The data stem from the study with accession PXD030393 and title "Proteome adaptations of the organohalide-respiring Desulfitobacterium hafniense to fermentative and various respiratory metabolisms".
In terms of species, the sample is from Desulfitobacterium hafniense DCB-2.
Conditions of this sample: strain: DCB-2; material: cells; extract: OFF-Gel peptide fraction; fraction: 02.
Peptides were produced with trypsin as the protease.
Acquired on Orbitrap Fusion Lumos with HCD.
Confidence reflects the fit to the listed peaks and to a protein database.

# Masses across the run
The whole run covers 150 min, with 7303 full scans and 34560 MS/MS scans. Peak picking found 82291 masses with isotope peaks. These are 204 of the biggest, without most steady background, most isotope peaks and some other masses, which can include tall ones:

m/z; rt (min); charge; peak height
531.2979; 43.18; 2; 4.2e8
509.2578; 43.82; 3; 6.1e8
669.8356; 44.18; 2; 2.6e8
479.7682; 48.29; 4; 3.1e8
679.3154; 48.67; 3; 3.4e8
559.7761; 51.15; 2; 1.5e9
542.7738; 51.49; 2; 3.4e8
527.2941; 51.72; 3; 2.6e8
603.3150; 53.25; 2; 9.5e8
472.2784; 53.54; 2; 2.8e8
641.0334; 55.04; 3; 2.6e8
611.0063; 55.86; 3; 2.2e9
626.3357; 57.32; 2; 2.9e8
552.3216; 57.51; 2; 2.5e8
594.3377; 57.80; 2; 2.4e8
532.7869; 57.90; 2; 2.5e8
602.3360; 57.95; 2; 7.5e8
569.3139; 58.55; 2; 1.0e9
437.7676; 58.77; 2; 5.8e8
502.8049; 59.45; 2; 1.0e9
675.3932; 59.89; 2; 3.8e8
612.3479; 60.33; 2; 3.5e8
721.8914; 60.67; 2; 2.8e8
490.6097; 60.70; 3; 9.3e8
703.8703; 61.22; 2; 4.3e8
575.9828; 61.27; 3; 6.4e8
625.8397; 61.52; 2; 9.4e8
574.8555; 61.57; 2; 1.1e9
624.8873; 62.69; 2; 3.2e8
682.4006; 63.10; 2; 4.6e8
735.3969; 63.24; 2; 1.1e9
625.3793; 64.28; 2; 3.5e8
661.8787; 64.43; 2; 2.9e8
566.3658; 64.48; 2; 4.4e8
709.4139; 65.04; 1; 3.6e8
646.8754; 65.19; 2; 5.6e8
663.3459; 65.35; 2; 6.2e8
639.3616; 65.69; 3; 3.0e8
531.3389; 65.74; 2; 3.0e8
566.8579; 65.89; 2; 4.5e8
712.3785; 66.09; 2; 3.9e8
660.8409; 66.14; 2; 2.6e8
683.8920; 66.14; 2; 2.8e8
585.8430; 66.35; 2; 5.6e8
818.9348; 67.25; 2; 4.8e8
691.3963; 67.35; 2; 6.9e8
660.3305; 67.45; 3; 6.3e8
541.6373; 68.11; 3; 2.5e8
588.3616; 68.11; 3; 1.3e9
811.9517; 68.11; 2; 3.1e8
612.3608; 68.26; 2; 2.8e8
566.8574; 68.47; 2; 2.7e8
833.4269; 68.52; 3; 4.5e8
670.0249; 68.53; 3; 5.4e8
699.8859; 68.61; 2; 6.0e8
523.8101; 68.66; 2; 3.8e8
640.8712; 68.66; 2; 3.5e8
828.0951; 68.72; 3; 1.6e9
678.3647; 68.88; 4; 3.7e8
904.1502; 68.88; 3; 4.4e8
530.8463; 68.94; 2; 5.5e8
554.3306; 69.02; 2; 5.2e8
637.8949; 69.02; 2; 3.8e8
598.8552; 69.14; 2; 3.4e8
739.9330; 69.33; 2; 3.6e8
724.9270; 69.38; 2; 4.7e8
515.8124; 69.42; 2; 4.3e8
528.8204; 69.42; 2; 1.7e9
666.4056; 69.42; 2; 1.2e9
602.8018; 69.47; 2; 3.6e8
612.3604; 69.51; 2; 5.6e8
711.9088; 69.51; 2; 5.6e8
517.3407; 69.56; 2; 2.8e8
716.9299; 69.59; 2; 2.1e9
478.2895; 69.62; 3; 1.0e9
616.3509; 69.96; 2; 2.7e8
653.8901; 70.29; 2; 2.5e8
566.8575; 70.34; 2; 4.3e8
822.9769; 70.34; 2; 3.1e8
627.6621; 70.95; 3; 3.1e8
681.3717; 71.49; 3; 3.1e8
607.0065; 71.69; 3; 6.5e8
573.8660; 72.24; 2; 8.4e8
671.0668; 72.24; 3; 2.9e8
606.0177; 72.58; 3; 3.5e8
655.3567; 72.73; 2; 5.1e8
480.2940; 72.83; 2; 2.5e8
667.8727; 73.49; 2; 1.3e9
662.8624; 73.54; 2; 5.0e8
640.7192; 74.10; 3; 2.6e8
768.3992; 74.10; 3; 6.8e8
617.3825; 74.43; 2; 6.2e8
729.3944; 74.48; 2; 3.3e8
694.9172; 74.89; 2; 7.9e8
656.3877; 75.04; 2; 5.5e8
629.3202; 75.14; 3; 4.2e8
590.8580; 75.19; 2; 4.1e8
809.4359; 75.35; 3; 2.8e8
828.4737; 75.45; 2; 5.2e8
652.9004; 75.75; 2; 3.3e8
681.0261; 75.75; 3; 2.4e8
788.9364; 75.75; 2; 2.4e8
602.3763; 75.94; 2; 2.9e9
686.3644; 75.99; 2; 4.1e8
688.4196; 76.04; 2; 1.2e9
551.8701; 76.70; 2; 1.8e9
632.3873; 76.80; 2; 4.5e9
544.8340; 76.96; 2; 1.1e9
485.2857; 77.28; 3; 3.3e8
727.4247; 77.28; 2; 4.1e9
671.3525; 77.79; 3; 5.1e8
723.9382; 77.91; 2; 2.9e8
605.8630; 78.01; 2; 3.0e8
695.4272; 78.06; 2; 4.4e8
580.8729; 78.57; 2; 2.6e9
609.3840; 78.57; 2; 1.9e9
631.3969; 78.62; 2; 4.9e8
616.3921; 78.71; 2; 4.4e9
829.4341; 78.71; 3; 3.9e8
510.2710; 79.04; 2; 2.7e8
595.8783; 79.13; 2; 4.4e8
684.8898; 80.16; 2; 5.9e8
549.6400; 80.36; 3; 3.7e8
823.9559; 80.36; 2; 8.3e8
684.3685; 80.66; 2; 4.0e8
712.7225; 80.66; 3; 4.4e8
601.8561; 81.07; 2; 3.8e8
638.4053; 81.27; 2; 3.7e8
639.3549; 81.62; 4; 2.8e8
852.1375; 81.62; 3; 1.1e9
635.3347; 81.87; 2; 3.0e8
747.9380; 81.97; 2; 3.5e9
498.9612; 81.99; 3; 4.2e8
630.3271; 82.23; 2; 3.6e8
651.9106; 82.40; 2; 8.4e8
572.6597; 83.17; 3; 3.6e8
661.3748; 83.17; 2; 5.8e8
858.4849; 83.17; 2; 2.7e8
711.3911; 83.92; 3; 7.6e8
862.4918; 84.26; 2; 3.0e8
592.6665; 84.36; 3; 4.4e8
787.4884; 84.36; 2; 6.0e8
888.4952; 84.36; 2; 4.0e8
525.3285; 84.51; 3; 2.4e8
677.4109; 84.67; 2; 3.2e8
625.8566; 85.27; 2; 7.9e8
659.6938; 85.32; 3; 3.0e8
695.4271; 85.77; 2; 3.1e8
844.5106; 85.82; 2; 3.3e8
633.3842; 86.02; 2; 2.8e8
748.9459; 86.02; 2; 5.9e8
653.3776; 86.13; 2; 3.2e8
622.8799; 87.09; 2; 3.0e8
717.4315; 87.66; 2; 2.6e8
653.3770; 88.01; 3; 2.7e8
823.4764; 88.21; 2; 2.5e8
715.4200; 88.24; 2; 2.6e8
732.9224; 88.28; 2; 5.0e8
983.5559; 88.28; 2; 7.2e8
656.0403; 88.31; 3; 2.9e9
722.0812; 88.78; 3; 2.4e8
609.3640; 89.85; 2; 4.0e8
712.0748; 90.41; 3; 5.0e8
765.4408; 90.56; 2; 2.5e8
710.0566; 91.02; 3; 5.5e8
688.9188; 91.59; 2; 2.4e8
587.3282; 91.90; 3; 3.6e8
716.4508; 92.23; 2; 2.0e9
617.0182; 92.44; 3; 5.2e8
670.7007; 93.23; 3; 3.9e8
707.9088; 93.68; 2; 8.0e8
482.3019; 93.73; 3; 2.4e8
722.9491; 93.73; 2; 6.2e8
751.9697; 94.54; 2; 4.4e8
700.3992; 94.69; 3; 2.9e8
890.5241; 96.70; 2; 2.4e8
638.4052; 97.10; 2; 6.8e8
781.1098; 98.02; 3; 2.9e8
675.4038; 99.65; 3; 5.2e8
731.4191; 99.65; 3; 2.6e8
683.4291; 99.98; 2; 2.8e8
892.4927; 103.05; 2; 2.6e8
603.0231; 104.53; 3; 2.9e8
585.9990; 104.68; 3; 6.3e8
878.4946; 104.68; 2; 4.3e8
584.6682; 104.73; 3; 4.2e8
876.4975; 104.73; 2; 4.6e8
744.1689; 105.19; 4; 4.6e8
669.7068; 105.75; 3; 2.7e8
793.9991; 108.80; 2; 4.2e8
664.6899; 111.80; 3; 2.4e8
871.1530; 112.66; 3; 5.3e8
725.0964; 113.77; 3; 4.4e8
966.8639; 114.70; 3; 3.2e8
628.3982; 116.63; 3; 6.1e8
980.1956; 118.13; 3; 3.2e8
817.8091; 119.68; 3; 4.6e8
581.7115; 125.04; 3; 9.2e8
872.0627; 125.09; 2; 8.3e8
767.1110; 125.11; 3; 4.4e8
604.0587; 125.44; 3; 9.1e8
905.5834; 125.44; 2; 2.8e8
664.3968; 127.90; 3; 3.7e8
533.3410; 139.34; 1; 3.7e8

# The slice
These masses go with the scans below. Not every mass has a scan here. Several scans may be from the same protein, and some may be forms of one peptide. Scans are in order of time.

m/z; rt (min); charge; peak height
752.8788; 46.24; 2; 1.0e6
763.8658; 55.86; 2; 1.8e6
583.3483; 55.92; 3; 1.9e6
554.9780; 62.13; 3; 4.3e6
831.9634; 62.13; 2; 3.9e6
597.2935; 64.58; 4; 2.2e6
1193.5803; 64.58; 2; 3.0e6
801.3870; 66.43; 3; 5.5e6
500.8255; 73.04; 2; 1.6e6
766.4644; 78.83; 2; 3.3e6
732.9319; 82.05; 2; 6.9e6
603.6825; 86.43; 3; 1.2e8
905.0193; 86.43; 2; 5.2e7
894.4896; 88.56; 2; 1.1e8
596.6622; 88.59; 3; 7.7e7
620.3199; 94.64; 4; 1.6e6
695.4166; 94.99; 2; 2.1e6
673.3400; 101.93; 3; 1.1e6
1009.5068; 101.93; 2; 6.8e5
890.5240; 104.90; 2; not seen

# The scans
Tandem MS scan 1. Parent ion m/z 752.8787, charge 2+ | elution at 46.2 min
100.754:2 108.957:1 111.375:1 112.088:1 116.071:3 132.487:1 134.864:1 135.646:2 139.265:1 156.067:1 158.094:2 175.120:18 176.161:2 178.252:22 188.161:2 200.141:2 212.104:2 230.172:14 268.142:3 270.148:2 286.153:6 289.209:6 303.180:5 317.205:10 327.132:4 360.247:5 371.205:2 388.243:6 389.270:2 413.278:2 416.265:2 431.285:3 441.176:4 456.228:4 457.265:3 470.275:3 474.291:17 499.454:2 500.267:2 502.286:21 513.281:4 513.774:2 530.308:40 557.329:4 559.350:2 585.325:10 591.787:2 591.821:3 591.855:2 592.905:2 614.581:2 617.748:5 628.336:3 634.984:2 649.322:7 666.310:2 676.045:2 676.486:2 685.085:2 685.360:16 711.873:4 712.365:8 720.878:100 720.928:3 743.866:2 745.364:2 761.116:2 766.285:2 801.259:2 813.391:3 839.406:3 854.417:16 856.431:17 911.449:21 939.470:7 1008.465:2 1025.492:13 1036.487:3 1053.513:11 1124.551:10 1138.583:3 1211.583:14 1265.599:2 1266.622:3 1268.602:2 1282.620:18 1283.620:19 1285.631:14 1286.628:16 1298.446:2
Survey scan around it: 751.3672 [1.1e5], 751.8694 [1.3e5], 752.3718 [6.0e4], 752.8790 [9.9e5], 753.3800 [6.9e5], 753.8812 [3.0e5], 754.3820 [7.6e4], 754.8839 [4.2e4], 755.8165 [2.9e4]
Explained peaks: 175.12 y1 +R, 303.18 y2 +Q, 416.27 y3 +I, 530.31 y4 +N, 856.43 y7 +PND, 317.21 b1 +(+229.16)-S, 388.24 b2 +A, 502.29 b3 +N, 649.32 b4 +M(+15.99), 158.09 y1-17, 286.15 y2-17, 513.28 y4-17, 839.41 y7-17, 939.47 y8-64, 1053.51 y9-64, 1124.55 y10-64, 585.33 b4-64, 911.45 b7-64, 1025.49 b8-64, 1138.58 b9-64, 289.21 a1, 360.25 a2, 474.29 a3, 720.88 prec-64^2, 743.87 prec-18^2, 327.13 int. PND, 441.18 int. PNDN, 112.09 immonium R-17, 230.17 whole tag
Best match: (+229.16)-SANM(+15.99)PNDNIQR (almost certain, 99%)

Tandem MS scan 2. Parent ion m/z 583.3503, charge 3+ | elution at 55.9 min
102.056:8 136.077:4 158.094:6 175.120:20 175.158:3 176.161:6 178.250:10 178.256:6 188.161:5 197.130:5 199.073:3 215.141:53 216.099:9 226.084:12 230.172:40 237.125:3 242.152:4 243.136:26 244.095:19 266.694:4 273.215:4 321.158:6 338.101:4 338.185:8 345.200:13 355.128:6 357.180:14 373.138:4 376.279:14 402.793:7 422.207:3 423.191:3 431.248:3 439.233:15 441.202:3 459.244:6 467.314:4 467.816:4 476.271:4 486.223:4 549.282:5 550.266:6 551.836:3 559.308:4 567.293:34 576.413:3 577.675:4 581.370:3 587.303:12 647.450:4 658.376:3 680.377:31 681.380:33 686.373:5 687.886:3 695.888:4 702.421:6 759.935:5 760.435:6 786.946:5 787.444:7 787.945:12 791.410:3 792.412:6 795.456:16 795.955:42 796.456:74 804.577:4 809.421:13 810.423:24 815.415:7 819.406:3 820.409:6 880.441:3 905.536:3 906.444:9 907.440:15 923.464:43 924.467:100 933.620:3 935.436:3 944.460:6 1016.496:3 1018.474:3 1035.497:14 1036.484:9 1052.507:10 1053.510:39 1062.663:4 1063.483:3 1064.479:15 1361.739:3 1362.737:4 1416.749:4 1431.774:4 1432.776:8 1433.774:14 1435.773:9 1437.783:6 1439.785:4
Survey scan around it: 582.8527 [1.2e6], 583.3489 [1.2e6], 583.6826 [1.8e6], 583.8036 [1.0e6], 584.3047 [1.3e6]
Explained peaks: 376.28 y1 +K(+229.16), 804.58 y3 +AK(+229.16), 402.79 y3^2, 933.62 y4 +E, 467.31 y4^2, 1062.66 y5 +E, 581.37 y6^2 +V, 702.42 y8^2 +NQ, 345.20 b1 +(+229.16)-D, 459.24 b2 +N, 587.30 b3 +Q, 686.37 b4 +V, 815.42 b5 +E, 944.46 b6 +E, 431.25 a2, 559.31 a3, 658.38 a4, 577.68 prec-17^3, 102.06 immonium E, 230.17 whole tag, 467.82 y4^2 13C
Best match: (+229.16)-DNQVEEAK(+229.16)K(+229.16) (highly likely, 90%)

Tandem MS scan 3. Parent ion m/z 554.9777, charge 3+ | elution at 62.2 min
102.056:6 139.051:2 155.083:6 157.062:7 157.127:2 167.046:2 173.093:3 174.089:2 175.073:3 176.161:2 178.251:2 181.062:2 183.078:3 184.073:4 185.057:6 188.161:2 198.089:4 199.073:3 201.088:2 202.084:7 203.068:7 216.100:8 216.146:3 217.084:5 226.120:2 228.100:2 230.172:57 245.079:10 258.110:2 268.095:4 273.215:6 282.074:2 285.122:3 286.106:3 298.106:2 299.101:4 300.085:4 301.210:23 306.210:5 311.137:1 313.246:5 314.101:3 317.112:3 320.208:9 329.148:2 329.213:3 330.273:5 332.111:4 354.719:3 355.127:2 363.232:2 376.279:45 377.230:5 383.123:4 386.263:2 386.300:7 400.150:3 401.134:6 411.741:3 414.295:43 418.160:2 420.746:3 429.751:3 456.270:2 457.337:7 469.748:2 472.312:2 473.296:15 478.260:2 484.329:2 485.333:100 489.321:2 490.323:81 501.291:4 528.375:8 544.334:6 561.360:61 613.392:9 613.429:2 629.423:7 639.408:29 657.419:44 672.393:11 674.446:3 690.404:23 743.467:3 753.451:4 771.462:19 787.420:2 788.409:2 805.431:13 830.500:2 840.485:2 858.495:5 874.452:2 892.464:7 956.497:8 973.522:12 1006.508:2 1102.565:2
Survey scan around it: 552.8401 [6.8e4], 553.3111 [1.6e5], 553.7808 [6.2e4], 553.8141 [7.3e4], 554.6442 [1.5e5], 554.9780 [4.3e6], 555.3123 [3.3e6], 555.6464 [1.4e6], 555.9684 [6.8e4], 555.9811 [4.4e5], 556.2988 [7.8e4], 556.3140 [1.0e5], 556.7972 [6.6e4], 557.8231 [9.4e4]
Explained peaks: 376.28 y1 +K(+229.16), 490.32 y2 +N, 561.36 y3 +A, 690.40 y4 +E, 805.43 y5 +D, 892.46 y6 +S, 1006.51 y7 +N, 301.21 b1 +(+229.16)-A, 414.30 b2 +L, 485.33 b3 +A, 657.42 b5 +AT, 771.46 b6 +N, 858.50 b7 +S, 973.52 b8 +D, 1102.57 b9 +E, 472.31 y2-18, 473.30 y2-17, 544.33 y3-17, 672.39 y4-18, 787.42 y5-18, 788.41 y5-17, 874.45 y6-18, 639.41 b5-18, 753.45 b6-18, 840.49 b7-18, 956.50 b8-17, 273.22 a1, 386.30 a2, 457.34 a3, 629.42 a5, 743.47 a6, 830.50 a7, 155.08 int. AT-18, 173.09 int. AT, 174.09 int. NS-28, 175.07 int. SD-28, 183.08 int. EA-18, 184.07 int. NS-18, 185.06 int. SD-18, 198.09 int. TN-18, 201.09 int. EA, 202.08 int. NS, 203.07 int. SD, 216.10 int. TN, 217.08 int. DE-28, 245.08 int. DE, 299.10 int. NSD-18, 314.10 int. SDE-18, 317.11 int. NSD, 332.11 int. SDE, 418.16 int. TNSD, 102.06 immonium E, 230.17 whole tag
Best match: (+229.16)-ALAATNSDEANK(+229.16) (almost certain, 99%)

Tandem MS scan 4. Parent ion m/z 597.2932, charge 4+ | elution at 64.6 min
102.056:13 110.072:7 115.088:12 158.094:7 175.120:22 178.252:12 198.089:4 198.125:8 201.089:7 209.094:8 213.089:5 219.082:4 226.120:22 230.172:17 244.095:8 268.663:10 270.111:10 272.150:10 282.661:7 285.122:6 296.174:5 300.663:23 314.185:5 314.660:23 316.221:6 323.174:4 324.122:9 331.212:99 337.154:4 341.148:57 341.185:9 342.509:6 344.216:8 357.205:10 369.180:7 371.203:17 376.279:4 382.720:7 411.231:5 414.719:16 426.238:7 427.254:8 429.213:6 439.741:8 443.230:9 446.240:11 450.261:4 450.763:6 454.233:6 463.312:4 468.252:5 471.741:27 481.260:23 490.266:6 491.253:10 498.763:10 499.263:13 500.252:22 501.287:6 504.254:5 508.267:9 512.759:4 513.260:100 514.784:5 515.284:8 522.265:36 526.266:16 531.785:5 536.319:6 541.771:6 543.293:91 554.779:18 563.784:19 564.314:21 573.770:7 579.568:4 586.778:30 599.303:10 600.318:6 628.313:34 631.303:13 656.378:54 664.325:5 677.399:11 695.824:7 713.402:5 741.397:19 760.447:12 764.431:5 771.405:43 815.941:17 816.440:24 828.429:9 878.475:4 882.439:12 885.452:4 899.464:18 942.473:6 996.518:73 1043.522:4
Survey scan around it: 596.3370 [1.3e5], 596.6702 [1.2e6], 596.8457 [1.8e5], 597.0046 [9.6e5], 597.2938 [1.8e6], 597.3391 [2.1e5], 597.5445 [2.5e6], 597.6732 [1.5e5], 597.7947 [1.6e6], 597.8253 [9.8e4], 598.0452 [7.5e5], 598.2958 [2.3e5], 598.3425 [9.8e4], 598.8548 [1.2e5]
Explained peaks: 175.12 y1 +R, 331.21 y3 +GV, 446.24 y4 +D, 543.29 y5 +P, 272.15 y5^2, 656.38 y6 +I, 771.41 y7 +D, 899.46 y8 +Q, 996.52 y9 +P, 498.76 y9^2, 344.22 b1 +(+229.16)-N, 491.25 b2 +M(+15.99), 628.31 b3 +H, 314.66 b3^2, 741.40 b4 +L, 371.20 b4^2, 828.43 b5 +S, 414.72 b5^2, 885.45 b6 +G, 443.23 b6^2, 942.47 b7 +G, 471.74 b7^2, 1043.52 b8 +T, 522.27 b8^2, 631.30 b10^2 +M(+15.99)A, 695.82 b11^2 +E, 158.09 y1-17, 314.19 y3-17, 429.21 y4-17, 526.27 y5-17, 882.44 y8-17, 427.25 b2-64, 564.31 b3-64, 677.40 b4-64, 764.43 b5-64, 878.48 b7-64, 513.26 b8-18^2, 586.78 b9-18^2, 316.22 a1, 600.32 a3, 713.40 a4, 198.13 int. PQ-28, 201.09 int. AE, 213.09 int. PD, 219.08 int. M(+15.99)A, 226.12 int. PQ, 244.10 int. QD, 270.11 int. PDG, 341.15 int. PQD, 369.18 int. PDGV, 454.23 int. PQDI, 102.06 immonium E, 110.07 immonium H, 230.17 whole tag
Best match: (+229.16)-NM(+15.99)HLSGGTM(+15.99)AEPQDIPDGVR (almost certain, 99%)

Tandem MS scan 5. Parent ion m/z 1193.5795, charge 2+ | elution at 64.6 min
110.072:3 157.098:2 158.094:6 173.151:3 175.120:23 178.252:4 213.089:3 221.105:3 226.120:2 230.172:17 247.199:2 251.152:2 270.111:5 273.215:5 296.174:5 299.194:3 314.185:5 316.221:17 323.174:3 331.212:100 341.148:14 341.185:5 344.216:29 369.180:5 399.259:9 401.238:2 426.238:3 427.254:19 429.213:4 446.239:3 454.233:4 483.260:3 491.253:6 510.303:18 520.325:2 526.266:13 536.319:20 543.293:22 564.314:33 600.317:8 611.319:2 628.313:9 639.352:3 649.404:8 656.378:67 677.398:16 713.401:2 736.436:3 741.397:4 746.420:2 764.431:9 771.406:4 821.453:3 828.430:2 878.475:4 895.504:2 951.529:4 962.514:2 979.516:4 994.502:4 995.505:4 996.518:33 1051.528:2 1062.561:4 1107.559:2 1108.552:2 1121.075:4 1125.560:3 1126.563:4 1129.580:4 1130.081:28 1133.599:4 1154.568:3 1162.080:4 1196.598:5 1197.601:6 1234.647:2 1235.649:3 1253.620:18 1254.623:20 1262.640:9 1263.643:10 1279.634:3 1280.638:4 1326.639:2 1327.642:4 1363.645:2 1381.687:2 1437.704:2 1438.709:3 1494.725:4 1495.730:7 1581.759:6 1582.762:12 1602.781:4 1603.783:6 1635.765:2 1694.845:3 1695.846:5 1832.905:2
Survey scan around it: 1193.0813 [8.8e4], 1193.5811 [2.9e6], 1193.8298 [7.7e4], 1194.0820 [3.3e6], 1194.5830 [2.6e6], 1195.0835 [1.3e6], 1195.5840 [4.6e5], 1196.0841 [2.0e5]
The same neutral mass as scan 4, at another charge and at about the same time. Recurring here: scan 4's b5, y1, y3, y4, y5, y6, y7 and y9.
Explained peaks: 175.12 y1 +R, 331.21 y3 +GV, 446.24 y4 +D, 543.29 y5 +P, 656.38 y6 +I, 771.41 y7 +D, 996.52 y9 +PQ, 1125.56 y10 +E, 1196.60 y11 +A, 344.22 b1 +(+229.16)-N, 491.25 b2 +M(+15.99), 628.31 b3 +H, 741.40 b4 +L, 828.43 b5 +S, 158.09 y1-17, 314.19 y3-17, 429.21 y4-17, 526.27 y5-17, 639.35 y6-17, 1107.56 y10-18, 1279.63 y12-64, 1437.70 y14-64, 1494.73 y15-64, 1581.76 y16-64, 1694.85 y17-64, 427.25 b2-64, 564.31 b3-64, 677.40 b4-64, 764.43 b5-64, 821.45 b6-64, 878.48 b7-64, 1126.56 b9-64, 1197.60 b10-64, 1326.64 b11-64, 316.22 a1, 600.32 a3, 713.40 a4, 157.10 int. GV, 213.09 int. PD, 226.12 int. PQ, 251.15 int. HL, 270.11 int. PDG, 341.15 int. PQD, 369.18 int. PDGV, 454.23 int. PQDI, 110.07 immonium H, 230.17 whole tag, 1438.71 y14-64 13C, 1495.73 y15-64 13C, 1695.85 y17-64 13C
Best match: (+229.16)-NM(+15.99)HLSGGTM(+15.99)AEPQDIPDGVR (almost certain, 99%)

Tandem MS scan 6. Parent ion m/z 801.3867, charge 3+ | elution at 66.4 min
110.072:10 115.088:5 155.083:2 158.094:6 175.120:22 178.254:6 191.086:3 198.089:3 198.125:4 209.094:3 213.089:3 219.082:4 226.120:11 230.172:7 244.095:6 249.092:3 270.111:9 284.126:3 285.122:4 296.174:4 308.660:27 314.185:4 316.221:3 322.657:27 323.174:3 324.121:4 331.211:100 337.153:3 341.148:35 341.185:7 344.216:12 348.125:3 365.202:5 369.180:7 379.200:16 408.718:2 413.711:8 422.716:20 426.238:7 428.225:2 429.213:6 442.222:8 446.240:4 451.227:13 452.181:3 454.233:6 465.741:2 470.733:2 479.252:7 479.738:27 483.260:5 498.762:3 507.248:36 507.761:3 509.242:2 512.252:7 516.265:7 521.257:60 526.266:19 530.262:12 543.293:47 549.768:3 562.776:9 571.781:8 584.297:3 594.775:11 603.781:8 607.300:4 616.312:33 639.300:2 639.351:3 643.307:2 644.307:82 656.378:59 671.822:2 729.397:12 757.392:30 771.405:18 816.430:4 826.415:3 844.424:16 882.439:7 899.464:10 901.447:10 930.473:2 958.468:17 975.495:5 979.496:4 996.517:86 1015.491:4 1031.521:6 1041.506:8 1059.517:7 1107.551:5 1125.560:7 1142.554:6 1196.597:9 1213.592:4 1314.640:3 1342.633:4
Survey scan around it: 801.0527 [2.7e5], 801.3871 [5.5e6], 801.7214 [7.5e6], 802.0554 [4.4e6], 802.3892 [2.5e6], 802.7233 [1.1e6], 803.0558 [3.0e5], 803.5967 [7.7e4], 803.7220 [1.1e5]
Relative to scan 5, the neutral mass is about 15.99 Da heavier. Shared peaks include scan 5's y3, y4, y5, y6, y7, y9, y10 and y11. Shifted by that mass: scan 5's b2 to 507.25, b3 to 644.31, b4 to 757.39, b5 to 844.42.
Explained peaks: 175.12 y1 +R, 331.21 y3 +GV, 446.24 y4 +D, 543.29 y5 +P, 656.38 y6 +I, 771.41 y7 +D, 899.46 y8 +Q, 996.52 y9 +P, 498.76 y9^2, 1125.56 y10 +E, 1196.60 y11 +A, 344.22 b1 +(+229.16)-N, 507.25 b2 +M(+31.99), 644.31 b3 +H, 322.66 b3^2, 757.39 b4 +L, 379.20 b4^2, 844.42 b5 +S, 422.72 b5^2, 901.45 b6 +G, 451.23 b6^2, 958.47 b7 +G, 479.74 b7^2, 1059.52 b8 +T, 530.26 b8^2, 603.78 b9^2 +M(+15.99), 639.30 b10^2 +A, 158.09 y1-17, 314.19 y3-17, 428.23 y4-18, 429.21 y4-17, 526.27 y5-17, 639.35 y6-17, 882.44 y8-17, 979.50 y9-17, 1107.55 y10-18, 826.42 b5-18, 413.71 b5-18^2, 442.22 b6-18^2, 470.73 b7-18^2, 1041.51 b8-18, 521.26 b8-18^2, 1142.55 b9-64, 594.78 b9-18^2, 1213.59 b10-64, 1342.63 b11-64, 316.22 a1, 479.25 a2, 616.31 a3, 729.40 a4, 816.43 a5, 930.47 a7, 1031.52 a8, 191.09 int. M(+15.99)A-28, 198.13 int. PQ-28, 213.09 int. PD, 219.08 int. M(+15.99)A, 226.12 int. PQ, 244.10 int. QD, 249.09 int. TM(+15.99), 270.11 int. PDG, 341.15 int. PQD, 348.13 int. M(+15.99)AE, 369.18 int. PDGV, 454.23 int. PQDI, 110.07 immonium H, 230.17 whole tag
Best match: (+229.16)-NM(+31.99)HLSGGTM(+15.99)AEPQDIPDGVR (highly likely, 90%)

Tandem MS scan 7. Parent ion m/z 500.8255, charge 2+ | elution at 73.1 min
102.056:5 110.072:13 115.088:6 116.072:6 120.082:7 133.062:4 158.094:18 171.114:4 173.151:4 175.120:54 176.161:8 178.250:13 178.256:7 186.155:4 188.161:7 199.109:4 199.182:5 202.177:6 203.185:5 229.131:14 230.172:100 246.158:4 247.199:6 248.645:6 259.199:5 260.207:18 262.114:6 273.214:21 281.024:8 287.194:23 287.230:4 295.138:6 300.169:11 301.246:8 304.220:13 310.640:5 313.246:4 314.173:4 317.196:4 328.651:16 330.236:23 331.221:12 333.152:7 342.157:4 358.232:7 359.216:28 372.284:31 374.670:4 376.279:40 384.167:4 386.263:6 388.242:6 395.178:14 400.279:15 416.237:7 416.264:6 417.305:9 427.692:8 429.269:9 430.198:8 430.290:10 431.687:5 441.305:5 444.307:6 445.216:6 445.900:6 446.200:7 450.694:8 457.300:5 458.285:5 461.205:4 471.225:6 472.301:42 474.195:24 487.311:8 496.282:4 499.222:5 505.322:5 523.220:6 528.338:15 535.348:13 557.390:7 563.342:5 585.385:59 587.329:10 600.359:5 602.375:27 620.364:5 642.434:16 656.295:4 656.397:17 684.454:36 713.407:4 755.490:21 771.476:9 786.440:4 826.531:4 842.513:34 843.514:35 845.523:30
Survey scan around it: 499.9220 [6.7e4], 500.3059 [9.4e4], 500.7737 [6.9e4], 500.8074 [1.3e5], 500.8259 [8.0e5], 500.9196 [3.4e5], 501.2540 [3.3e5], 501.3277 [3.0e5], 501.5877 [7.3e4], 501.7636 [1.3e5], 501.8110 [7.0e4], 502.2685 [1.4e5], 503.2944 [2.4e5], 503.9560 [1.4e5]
Explained peaks: 175.12 y1 +R, 246.16 y2 +A, 317.20 y3 +A, 416.26 y4 +V, 642.43 y6 +LI, 359.22 b1 +(+229.16)-E, 472.30 b2 +L, 585.39 b3 +I, 684.45 b4 +V, 755.49 b5 +A, 826.53 b6 +A, 158.09 y1-17, 229.13 y2-17, 300.17 y3-17, 331.22 a1, 444.31 a2, 557.39 a3, 102.06 immonium E, 230.17 whole tag
Best match: (+229.16)-ELIVAAR (almost certain, 99%)

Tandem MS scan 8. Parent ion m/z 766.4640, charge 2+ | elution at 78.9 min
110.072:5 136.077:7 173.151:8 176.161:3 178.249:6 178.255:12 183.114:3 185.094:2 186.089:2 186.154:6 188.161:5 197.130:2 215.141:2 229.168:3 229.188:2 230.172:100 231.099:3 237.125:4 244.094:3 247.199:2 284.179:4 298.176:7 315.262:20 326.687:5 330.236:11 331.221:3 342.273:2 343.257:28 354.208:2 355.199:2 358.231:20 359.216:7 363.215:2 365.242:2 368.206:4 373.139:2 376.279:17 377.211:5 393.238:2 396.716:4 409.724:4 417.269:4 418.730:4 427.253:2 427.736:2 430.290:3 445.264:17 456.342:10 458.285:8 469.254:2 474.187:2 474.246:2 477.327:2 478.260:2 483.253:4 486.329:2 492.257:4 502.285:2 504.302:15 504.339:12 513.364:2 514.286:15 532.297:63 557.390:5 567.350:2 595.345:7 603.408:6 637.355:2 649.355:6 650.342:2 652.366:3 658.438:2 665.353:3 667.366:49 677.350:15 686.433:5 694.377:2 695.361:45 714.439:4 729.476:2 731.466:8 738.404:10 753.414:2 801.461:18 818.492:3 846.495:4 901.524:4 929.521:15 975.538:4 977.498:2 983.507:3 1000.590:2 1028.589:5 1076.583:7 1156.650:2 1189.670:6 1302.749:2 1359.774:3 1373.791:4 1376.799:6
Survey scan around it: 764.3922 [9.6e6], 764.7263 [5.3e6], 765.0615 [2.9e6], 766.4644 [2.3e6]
Explained peaks: 376.28 y1 +K(+229.16), 504.34 y2 +Q, 603.41 y3 +V, 731.47 y4 +Q, 846.50 y5 +D, 975.54 y6 +E, 1076.58 y7 +T, 1189.67 y8 +L, 595.35 y8^2, 343.26 b1 +(+229.16)-I, 456.34 b2 +L, 557.39 b3 +T, 686.43 b4 +E, 801.46 b5 +D, 929.52 b6 +Q, 1028.59 b7 +V, 1156.65 b8 +Q, 486.33 y2-18, 714.44 y4-17, 315.26 a1, 658.44 a4, 901.52 a6, 1000.59 a7, 373.14 int. EDQ, 474.19 int. TEDQ, 230.17 whole tag
Best match: (+229.16)-ILTEDQVQK(+229.16) (almost certain, 99%)

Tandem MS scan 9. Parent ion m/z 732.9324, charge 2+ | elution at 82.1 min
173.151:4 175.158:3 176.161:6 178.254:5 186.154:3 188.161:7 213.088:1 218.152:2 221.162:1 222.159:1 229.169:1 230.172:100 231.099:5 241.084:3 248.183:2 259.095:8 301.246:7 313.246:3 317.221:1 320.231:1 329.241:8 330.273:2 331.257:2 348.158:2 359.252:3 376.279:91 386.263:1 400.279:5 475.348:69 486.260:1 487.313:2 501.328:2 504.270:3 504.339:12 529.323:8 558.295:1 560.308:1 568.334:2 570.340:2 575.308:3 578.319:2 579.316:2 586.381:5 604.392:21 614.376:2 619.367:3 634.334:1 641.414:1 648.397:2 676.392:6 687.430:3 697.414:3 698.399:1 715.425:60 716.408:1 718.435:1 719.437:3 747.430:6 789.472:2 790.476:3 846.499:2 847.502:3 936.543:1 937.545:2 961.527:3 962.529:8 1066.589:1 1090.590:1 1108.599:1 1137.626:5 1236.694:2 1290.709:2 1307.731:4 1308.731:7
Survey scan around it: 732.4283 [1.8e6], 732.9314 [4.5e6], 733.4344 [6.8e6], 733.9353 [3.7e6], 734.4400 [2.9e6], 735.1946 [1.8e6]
Explained peaks: 376.28 y1 +K(+229.16), 504.34 y2 +Q, 619.37 y3 +D, 718.44 y4 +V, 789.47 y5 +A, 936.54 y6 +F, 329.24 b1 +(+229.16)-V, 400.28 b2 +A, 529.32 b3 +E, 676.39 b4 +F, 747.43 b5 +A, 846.50 b6 +V, 961.53 b7 +D, 359.25 y1-17, 487.31 y2-17, 560.31 y8-17^2, 301.25 a1, 501.33 a3, 648.40 a4, 719.44 a5, 348.16 int. AEF, 230.17 whole tag, 790.48 y5 13C
Best match: (+229.16)-VAEFAVDQK(+229.16) (almost certain, 99%)

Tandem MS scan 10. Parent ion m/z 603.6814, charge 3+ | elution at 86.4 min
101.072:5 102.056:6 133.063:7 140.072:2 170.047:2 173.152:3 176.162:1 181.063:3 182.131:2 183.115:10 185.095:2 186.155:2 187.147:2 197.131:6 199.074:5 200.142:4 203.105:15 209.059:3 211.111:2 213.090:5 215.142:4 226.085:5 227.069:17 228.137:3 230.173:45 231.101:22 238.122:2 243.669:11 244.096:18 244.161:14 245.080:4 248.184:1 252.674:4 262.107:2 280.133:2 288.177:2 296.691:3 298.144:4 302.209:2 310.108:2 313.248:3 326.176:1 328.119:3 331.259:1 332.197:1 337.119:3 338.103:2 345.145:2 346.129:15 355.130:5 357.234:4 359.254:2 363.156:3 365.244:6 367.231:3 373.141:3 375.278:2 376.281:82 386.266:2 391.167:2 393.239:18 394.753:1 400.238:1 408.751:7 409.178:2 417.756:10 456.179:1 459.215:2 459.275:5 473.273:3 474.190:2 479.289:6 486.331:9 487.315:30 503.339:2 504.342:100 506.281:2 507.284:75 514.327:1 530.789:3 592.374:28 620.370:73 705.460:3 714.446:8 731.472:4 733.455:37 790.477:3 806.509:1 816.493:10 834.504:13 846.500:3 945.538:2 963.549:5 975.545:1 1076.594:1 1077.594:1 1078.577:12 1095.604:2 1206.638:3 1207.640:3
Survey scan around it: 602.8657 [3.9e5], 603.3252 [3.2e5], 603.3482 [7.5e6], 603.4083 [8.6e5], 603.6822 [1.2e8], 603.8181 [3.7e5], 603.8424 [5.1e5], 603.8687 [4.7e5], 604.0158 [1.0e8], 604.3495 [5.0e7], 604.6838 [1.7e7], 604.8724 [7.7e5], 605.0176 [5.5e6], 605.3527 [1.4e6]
Relative to scan 8, this peptide measures about 277.11 Da heavier. The peaks in common include that scan's y1, y2, y4, y5, y6 and y7. Shifted by that mass: scan 8's b1 to 620.37 (b3 here), b2 to 733.46 (b4 here), b3 to 834.50 (b5 here), b4 to 963.55 (b6 here), b5 to 1078.58 (b7 here).
Explained peaks: 376.28 y1 +K(+229.16), 504.34 y2 +Q, 252.67 y2^2, 302.21 y3^2 +V, 731.47 y4 +Q, 846.50 y5 +D, 975.55 y6 +E, 1076.59 y7 +T, 393.24 b1 +(+229.16)-Y, 507.28 b2 +N, 620.37 b3 +I, 733.46 b4 +L, 834.50 b5 +T, 963.55 b6 +E, 1078.58 b7 +D, 1206.64 b8 +Q, 359.25 y1-17, 486.33 y2-18, 487.32 y2-17, 244.16 y2-17^2, 714.45 y4-17, 816.49 b5-18, 945.54 b6-18, 365.24 a1, 479.29 a2, 592.37 a3, 705.46 a4, 806.51 a5, 187.15 int. LT-28, 197.13 int. LT-18, 200.14 int. NI-28, 203.11 int. TE-28, 213.09 int. TE-18, 215.14 int. LT, 227.07 int. ED-18, 228.14 int. NI, 231.10 int. TE, 244.10 int. DQ, 245.08 int. ED, 328.12 int. TED-18, 346.13 int. TED, 355.13 int. EDQ-18, 373.14 int. EDQ, 459.22 int. LTED, 474.19 int. TEDQ, 101.07 immonium Q, 102.06 immonium E, 230.17 whole tag, 1077.59 y7 13C, 1207.64 b8 13C
Best match: (+229.16)-YNILTEDQVQK(+229.16) (almost certain, 99%)

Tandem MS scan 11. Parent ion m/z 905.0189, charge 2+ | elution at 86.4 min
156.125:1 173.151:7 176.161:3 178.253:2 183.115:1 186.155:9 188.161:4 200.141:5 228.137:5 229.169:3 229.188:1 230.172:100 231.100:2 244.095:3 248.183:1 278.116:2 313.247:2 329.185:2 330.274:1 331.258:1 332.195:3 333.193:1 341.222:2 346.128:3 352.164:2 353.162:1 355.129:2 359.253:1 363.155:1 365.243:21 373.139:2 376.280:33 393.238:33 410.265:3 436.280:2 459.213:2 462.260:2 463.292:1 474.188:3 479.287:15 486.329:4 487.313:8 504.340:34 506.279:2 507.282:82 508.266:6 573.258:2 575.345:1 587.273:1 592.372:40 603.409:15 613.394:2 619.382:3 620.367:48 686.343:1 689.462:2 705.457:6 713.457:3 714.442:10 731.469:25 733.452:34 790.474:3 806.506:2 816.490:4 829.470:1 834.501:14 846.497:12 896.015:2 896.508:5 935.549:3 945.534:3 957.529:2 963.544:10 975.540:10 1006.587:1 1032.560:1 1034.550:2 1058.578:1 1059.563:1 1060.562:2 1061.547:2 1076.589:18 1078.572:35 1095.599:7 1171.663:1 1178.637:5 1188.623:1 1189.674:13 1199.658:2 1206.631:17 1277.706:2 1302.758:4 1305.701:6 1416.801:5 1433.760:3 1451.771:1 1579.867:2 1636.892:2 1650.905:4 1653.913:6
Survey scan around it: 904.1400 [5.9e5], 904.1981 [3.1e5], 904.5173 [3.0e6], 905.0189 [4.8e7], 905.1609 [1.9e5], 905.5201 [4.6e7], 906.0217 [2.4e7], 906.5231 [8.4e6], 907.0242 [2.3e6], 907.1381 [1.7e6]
Same neutral mass as scan 10, at another charge and at about the same time. Recurring here: scan 10's b7, b8, y1, y2, y4, y5, y6 and y7.
Explained peaks: 376.28 y1 +K(+229.16), 504.34 y2 +Q, 603.41 y3 +V, 731.47 y4 +Q, 846.50 y5 +D, 975.54 y6 +E, 1076.59 y7 +T, 1189.67 y8 +L, 1302.76 y9 +I, 1416.80 y10 +N, 393.24 b1 +(+229.16)-Y, 507.28 b2 +N, 620.37 b3 +I, 733.45 b4 +L, 834.50 b5 +T, 963.54 b6 +E, 1078.57 b7 +D, 1206.63 b8 +Q, 1305.70 b9 +V, 1433.76 b10 +Q, 359.25 y1-17, 486.33 y2-18, 487.31 y2-17, 713.46 y4-18, 714.44 y4-17, 829.47 y5-17, 957.53 y6-18, 1058.58 y7-18, 1059.56 y7-17, 1171.66 y8-18, 816.49 b5-18, 945.53 b6-18, 1060.56 b7-18, 1061.55 b7-17, 1188.62 b8-18, 365.24 a1, 479.29 a2, 592.37 a3, 705.46 a4, 806.51 a5, 935.55 a6, 1178.64 a8, 1277.71 a9, 896.02 prec-18^2, 896.51 prec-17^2, 200.14 int. NI-28, 228.14 int. NI, 231.10 int. TE, 244.10 int. DQ, 341.22 int. NIL, 346.13 int. TED, 355.13 int. EDQ-18, 373.14 int. EDQ, 459.21 int. LTED, 474.19 int. TEDQ, 230.17 whole tag
Best match: (+229.16)-YNILTEDQVQK(+229.16) (almost certain, 99%)

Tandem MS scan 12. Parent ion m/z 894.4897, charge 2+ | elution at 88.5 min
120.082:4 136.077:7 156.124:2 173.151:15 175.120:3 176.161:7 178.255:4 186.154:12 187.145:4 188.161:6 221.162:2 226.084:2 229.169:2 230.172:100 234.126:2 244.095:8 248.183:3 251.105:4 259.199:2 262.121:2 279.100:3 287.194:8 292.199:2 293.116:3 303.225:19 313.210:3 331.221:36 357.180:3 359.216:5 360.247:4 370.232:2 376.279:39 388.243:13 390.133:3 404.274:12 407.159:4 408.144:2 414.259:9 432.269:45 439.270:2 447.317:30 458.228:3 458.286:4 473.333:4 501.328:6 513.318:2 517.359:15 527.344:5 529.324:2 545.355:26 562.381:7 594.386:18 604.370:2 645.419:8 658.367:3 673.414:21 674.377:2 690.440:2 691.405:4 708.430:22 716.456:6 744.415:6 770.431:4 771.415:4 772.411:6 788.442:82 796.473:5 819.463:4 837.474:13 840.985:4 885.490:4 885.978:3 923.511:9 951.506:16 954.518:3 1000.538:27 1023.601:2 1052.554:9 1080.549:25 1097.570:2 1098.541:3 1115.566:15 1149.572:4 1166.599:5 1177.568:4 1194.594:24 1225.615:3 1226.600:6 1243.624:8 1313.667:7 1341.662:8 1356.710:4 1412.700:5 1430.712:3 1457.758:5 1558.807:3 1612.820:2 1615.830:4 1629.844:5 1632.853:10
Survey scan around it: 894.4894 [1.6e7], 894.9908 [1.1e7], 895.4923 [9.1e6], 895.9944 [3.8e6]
Explained peaks: 376.28 y1 +K(+229.16), 447.32 y2 +A, 594.39 y3 +F, 708.43 y4 +N, 837.47 y5 +E, 1000.54 y6 +Y, 1115.57 y7 +D, 1243.62 y8 +Q, 1356.71 y9 +L, 1457.76 y10 +T, 331.22 b1 +(+229.16)-T, 432.27 b2 +T, 545.36 b3 +L, 673.41 b4 +Q, 788.44 b5 +D, 951.51 b6 +Y, 1080.55 b7 +E, 1194.59 b8 +N, 1341.66 b9 +F, 1412.70 b10 +A, 691.41 y4-17, 819.46 y5-18, 1098.54 y7-17, 1225.62 y8-18, 1226.60 y8-17, 414.26 b2-18, 527.34 b3-18, 770.43 b5-18, 771.42 b5-17, 1177.57 b8-17, 303.23 a1, 404.27 a2, 517.36 a3, 645.42 a4, 923.51 a6, 1052.55 a7, 1166.60 a8, 1313.67 a9, 885.49 prec-18^2, 885.98 prec-17^2, 234.13 int. NF-28, 244.10 int. QD, 251.11 int. DY-28, 262.12 int. NF, 279.10 int. DY, 293.12 int. YE, 357.18 int. LQD, 390.13 int. DYE-18, 407.16 int. QDY, 408.14 int. DYE, 458.23 int. TLQD, 120.08 immonium F, 136.08 immonium Y, 230.17 whole tag
Best match: (+229.16)-TTLQDYENFAK(+229.16) (almost certain, 99%)

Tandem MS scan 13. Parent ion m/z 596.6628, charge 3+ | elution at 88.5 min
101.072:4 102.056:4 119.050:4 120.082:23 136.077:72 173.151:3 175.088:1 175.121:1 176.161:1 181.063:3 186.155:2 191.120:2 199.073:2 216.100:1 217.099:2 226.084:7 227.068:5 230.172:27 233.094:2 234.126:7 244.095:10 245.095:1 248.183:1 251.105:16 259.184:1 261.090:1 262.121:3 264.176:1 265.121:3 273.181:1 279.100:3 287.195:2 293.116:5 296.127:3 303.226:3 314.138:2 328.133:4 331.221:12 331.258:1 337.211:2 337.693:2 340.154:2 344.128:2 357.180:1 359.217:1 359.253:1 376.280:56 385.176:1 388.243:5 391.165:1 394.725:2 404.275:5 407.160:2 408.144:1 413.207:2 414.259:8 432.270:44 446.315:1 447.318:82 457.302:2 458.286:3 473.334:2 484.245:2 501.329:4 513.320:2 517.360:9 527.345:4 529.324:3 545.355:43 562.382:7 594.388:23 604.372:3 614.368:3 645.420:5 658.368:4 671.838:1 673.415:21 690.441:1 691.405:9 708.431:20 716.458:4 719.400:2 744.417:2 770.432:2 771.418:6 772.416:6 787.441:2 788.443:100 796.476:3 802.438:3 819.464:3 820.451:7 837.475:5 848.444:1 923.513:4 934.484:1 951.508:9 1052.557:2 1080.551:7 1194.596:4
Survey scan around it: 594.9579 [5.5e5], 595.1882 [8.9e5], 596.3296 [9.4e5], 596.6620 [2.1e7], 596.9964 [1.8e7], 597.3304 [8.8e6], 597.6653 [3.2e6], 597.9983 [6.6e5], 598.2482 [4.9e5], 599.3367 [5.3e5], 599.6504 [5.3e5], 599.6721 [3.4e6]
Same neutral mass as scan 12, in a different charge state and at about the same time. The peaks in common include scan 12's b6, b7, b8, y1, y2, y3, y4 and y5.
Explained peaks: 376.28 y1 +K(+229.16), 447.32 y2 +A, 594.39 y3 +F, 708.43 y4 +N, 837.48 y5 +E, 331.22 b1 +(+229.16)-T, 432.27 b2 +T, 545.36 b3 +L, 673.42 b4 +Q, 788.44 b5 +D, 951.51 b6 +Y, 1080.55 b7 +E, 1194.60 b8 +N, 359.25 y1-17, 691.41 y4-17, 819.46 y5-18, 820.45 y5-17, 414.26 b2-18, 527.35 b3-18, 770.43 b5-18, 771.42 b5-17, 934.48 b6-17, 303.23 a1, 404.28 a2, 517.36 a3, 645.42 a4, 923.51 a6, 1052.56 a7, 216.10 int. QD-28, 234.13 int. NF-28, 244.10 int. QD, 251.11 int. DY-28, 262.12 int. NF, 265.12 int. YE-28, 279.10 int. DY, 293.12 int. YE, 357.18 int. LQD, 391.17 int. ENF, 407.16 int. QDY, 408.14 int. DYE, 101.07 immonium Q, 102.06 immonium E, 120.08 immonium F, 136.08 immonium Y, 230.17 whole tag
Best match: (+229.16)-TTLQDYENFAK(+229.16) (almost certain, 99%)

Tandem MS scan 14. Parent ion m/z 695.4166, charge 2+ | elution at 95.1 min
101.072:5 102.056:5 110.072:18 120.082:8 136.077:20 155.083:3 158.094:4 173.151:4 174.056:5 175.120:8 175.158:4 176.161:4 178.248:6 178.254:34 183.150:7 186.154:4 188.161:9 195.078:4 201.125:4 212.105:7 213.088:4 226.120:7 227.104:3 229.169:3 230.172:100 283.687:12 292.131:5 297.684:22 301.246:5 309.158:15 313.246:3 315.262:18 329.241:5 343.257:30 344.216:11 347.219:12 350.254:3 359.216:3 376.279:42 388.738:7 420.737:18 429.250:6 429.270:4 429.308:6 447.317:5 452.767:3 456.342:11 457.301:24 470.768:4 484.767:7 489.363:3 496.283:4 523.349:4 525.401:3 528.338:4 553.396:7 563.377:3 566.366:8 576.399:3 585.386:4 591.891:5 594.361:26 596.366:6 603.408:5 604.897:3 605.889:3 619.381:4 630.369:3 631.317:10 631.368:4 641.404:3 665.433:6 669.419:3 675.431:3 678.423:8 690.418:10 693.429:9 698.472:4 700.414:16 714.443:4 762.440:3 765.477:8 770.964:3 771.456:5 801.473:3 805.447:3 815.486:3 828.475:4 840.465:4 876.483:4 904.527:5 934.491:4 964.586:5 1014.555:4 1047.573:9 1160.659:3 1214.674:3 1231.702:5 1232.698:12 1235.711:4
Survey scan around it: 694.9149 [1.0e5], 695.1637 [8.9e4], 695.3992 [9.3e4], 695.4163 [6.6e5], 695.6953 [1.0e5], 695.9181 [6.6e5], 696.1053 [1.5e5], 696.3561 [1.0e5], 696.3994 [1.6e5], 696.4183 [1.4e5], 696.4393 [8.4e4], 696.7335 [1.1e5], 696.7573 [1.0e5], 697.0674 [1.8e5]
Explained peaks: 376.28 y1 +K(+229.16), 619.38 y3 +GW, 690.42 y4 +A, 805.45 y5 +D, 934.49 y6 +E, 1047.57 y7 +L, 343.26 b1 +(+229.16)-I, 456.34 b2 +L, 585.39 b3 +E, 700.41 b4 +D, 771.46 b5 +A, 828.48 b6 +G, 1014.56 b7 +W, 315.26 a1, 102.06 immonium E, 230.17 whole tag
Best match: (+229.16)-ILEDAGWK(+229.16) (almost certain, 99%)

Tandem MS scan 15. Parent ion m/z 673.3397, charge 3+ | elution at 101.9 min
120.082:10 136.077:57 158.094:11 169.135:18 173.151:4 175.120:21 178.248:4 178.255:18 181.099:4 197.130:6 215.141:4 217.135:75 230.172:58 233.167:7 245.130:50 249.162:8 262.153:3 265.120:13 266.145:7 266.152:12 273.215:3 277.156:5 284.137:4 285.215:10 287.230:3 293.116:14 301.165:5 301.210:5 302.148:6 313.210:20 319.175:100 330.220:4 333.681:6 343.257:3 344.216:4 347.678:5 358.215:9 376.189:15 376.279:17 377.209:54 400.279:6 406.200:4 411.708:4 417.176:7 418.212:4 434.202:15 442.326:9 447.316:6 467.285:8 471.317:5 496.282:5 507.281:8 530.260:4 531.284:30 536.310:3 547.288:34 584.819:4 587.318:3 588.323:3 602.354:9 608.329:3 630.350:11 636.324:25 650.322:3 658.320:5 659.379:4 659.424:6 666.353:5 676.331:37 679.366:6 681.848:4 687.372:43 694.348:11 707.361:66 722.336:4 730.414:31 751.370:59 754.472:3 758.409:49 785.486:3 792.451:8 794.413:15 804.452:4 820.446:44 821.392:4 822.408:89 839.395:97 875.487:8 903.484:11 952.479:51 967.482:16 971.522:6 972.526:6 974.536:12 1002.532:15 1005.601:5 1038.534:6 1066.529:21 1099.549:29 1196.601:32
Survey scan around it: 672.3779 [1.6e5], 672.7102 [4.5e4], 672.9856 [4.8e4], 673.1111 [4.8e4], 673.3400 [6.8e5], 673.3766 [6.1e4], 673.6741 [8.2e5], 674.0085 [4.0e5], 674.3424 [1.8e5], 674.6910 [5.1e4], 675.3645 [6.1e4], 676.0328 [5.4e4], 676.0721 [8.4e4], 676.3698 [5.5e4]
Explained peaks: 175.12 y1 +R, 262.15 y2 +S, 319.18 y3 +G, 434.20 y4 +D, 547.29 y5 +L, 676.33 y6 +E, 839.40 y7 +Y, 952.48 y8 +I, 1099.55 y9 +F, 1196.60 y10 +P, 377.21 b1 +(+229.16)-M(+15.99), 531.28 b3 +PG, 694.35 b4 +Y, 751.37 b5 +G, 822.41 b6 +A, 1066.53 b8 +PF, 158.09 y1-17, 301.17 y3-18, 302.15 y3-17, 417.18 y4-17, 530.26 y5-17, 658.32 y6-18, 467.29 b3-64, 630.35 b4-64, 687.37 b5-64, 758.41 b6-64, 1002.53 b8-64, 666.35 a4, 794.41 a6, 1038.53 a8, 217.14 int. PF-28, 245.13 int. PF, 249.16 int. IY-28, 265.12 int. YE-28, 277.16 int. IY, 293.12 int. YE, 358.22 int. PFI, 406.20 int. IYE, 650.32 int. PFIYE, 120.08 immonium F, 136.08 immonium Y, 230.17 whole tag
Best match: (+229.16)-M(+15.99)PGYGAPFIYELDGSR (highly likely, 95%)

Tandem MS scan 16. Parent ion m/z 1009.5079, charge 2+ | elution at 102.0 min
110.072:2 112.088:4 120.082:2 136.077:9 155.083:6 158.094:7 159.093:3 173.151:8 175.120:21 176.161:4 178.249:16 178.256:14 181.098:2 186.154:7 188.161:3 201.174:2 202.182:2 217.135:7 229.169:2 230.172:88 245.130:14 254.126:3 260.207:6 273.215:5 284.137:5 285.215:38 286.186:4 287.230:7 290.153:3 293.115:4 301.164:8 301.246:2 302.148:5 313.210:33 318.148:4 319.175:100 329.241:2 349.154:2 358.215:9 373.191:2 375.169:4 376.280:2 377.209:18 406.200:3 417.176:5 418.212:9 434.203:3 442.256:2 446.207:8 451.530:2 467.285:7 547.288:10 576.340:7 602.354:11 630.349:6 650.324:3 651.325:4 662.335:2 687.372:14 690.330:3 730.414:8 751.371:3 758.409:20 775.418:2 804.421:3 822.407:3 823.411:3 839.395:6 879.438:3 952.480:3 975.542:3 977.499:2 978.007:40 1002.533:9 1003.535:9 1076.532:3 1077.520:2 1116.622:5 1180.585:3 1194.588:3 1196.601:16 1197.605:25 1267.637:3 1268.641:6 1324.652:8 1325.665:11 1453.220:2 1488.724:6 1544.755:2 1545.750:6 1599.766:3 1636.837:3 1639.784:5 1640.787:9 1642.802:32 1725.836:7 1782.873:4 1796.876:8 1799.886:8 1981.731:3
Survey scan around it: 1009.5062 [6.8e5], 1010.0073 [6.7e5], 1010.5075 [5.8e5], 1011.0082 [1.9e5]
The same neutral mass as scan 15, in a different charge state and at about the same time. Shared peaks include scan 15's b6, y1, y3, y4, y5, y7, y8 and y10.
Explained peaks: 175.12 y1 +R, 319.18 y3 +GS, 434.20 y4 +D, 547.29 y5 +L, 839.40 y7 +YE, 952.48 y8 +I, 1196.60 y10 +PF, 1267.64 y11 +A, 1324.65 y12 +G, 1544.76 y14 +GY, 377.21 b1 +(+229.16)-M(+15.99), 751.37 b5, 822.41 b6 +A, 158.09 y1-17, 301.16 y3-18, 302.15 y3-17, 417.18 y4-17, 467.29 b3-64, 630.35 b4-64, 687.37 b5-64, 758.41 b6-64, 1002.53 b8-64, 318.15 int. PGY, 349.15 int. GYGA, 358.22 int. PFI, 373.19 int. GAPF, 375.17 int. PGYG, 406.20 int. IYE, 446.21 int. PGYGA, 650.32 int. PFIYE, 112.09 immonium R-17, 120.08 immonium F, 136.08 immonium Y, 230.17 whole tag, 823.41 b6 13C, 1003.54 b8-64 13C, 1325.67 y12 13C
Best match: (+229.16)-M(+15.99)PGYGAPFIYELDGSR (highly likely, 90%); alternatively (+229.16)-MP(+15.99)GYGAPFIYELDGSR (less likely, 10%)
These differ only in where the modification sits.

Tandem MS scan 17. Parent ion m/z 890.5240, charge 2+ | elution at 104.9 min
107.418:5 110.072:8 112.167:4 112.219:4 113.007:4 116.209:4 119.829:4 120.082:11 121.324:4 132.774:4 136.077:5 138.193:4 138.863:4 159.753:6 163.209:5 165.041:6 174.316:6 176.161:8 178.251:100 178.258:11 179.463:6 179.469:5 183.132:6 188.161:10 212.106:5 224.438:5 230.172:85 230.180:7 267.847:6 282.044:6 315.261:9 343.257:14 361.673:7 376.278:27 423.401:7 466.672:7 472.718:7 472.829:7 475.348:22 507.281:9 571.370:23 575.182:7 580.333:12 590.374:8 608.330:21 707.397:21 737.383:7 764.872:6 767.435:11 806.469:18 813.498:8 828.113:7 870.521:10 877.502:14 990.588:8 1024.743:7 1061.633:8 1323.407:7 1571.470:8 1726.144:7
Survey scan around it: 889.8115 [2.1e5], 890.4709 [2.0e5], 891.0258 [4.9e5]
Explained peaks: 376.28 y1 +K(+229.16), 475.35 y2 +V, 590.37 y3 +D, 507.28 b2 +(+229.16)-YN, 608.33 b3 +T, 707.40 b4 +V, 806.47 b5 +V, 877.50 b6 +A, 990.59 b7 +L, 1061.63 b8 +A, 580.33 a3, 136.08 immonium Y, 230.17 whole tag
Best match: (+229.16)-YNTVVALAEDVK(+229.16) (almost certain, 99%)

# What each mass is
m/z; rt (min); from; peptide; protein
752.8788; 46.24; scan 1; (+229.16)-SANM(+15.99)PNDNIQR; Dhaf_3629
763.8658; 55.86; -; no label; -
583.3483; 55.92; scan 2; (+229.16)-DNQVEEAK(+229.16)K(+229.16); Extracellular solute-binding protein family 5 (B8FV68)
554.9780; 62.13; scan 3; (+229.16)-ALAATNSDEANK(+229.16); Extracellular solute-binding protein family 5 (B8FV68)
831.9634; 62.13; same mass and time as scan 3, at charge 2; (+229.16)-ALAATNSDEANK(+229.16); Extracellular solute-binding protein family 5 (B8FV68)
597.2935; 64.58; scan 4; (+229.16)-NM(+15.99)HLSGGTM(+15.99)AEPQDIPDGVR; mtgB
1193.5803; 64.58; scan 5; (+229.16)-NM(+15.99)HLSGGTM(+15.99)AEPQDIPDGVR; mtgB
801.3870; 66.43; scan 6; (+229.16)-NM(+31.99)HLSGGTM(+15.99)AEPQDIPDGVR; mtgB
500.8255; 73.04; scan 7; (+229.16)-ELIVAAR; Dhaf_3629
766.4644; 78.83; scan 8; (+229.16)-ILTEDQVQK(+229.16); mtgB
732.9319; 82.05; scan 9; (+229.16)-VAEFAVDQK(+229.16); Extracellular solute-binding protein family 5 (B8FV68)
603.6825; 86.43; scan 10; (+229.16)-YNILTEDQVQK(+229.16); mtgB
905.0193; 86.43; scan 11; (+229.16)-YNILTEDQVQK(+229.16); mtgB
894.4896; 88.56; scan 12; (+229.16)-TTLQDYENFAK(+229.16); mtgB
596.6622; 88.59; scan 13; (+229.16)-TTLQDYENFAK(+229.16); mtgB
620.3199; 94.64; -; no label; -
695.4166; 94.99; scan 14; (+229.16)-ILEDAGWK(+229.16); Extracellular solute-binding protein family 5 (B8FV68)
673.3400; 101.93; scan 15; (+229.16)-M(+15.99)PGYGAPFIYELDGSR; mtgB
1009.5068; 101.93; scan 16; (+229.16)-M(+15.99)PGYGAPFIYELDGSR (site uncertain); mtgB
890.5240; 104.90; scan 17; (+229.16)-YNTVVALAEDVK(+229.16); Extracellular solute-binding protein family 5 (B8FV68)

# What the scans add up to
- Scans 1 and 7: 2 peptides of Probable transcriptional regulatory protein Dhaf_3629 (Dhaf_3629, B8FQV9). These scans cover residues 31-37 and 58-68 of its 252 residues.
- Scans 2, 3, 9, 14 and 17: 5 peptides of Extracellular solute-binding protein family 5 (Dhaf_2550, B8FV68). These scans cover residues 187-195, 331-347, 376-387 and 455-466 of its 523 residues.
- Scans 4, 5, 6, 8, 10, 11, 12, 13, 15 and 16: 5 peptides of Glycine betaine methyltransferase (mtgB, Q24SP7). These scans cover residues 8-18, 94-109, 112-122 and 129-148 of its 479 residues.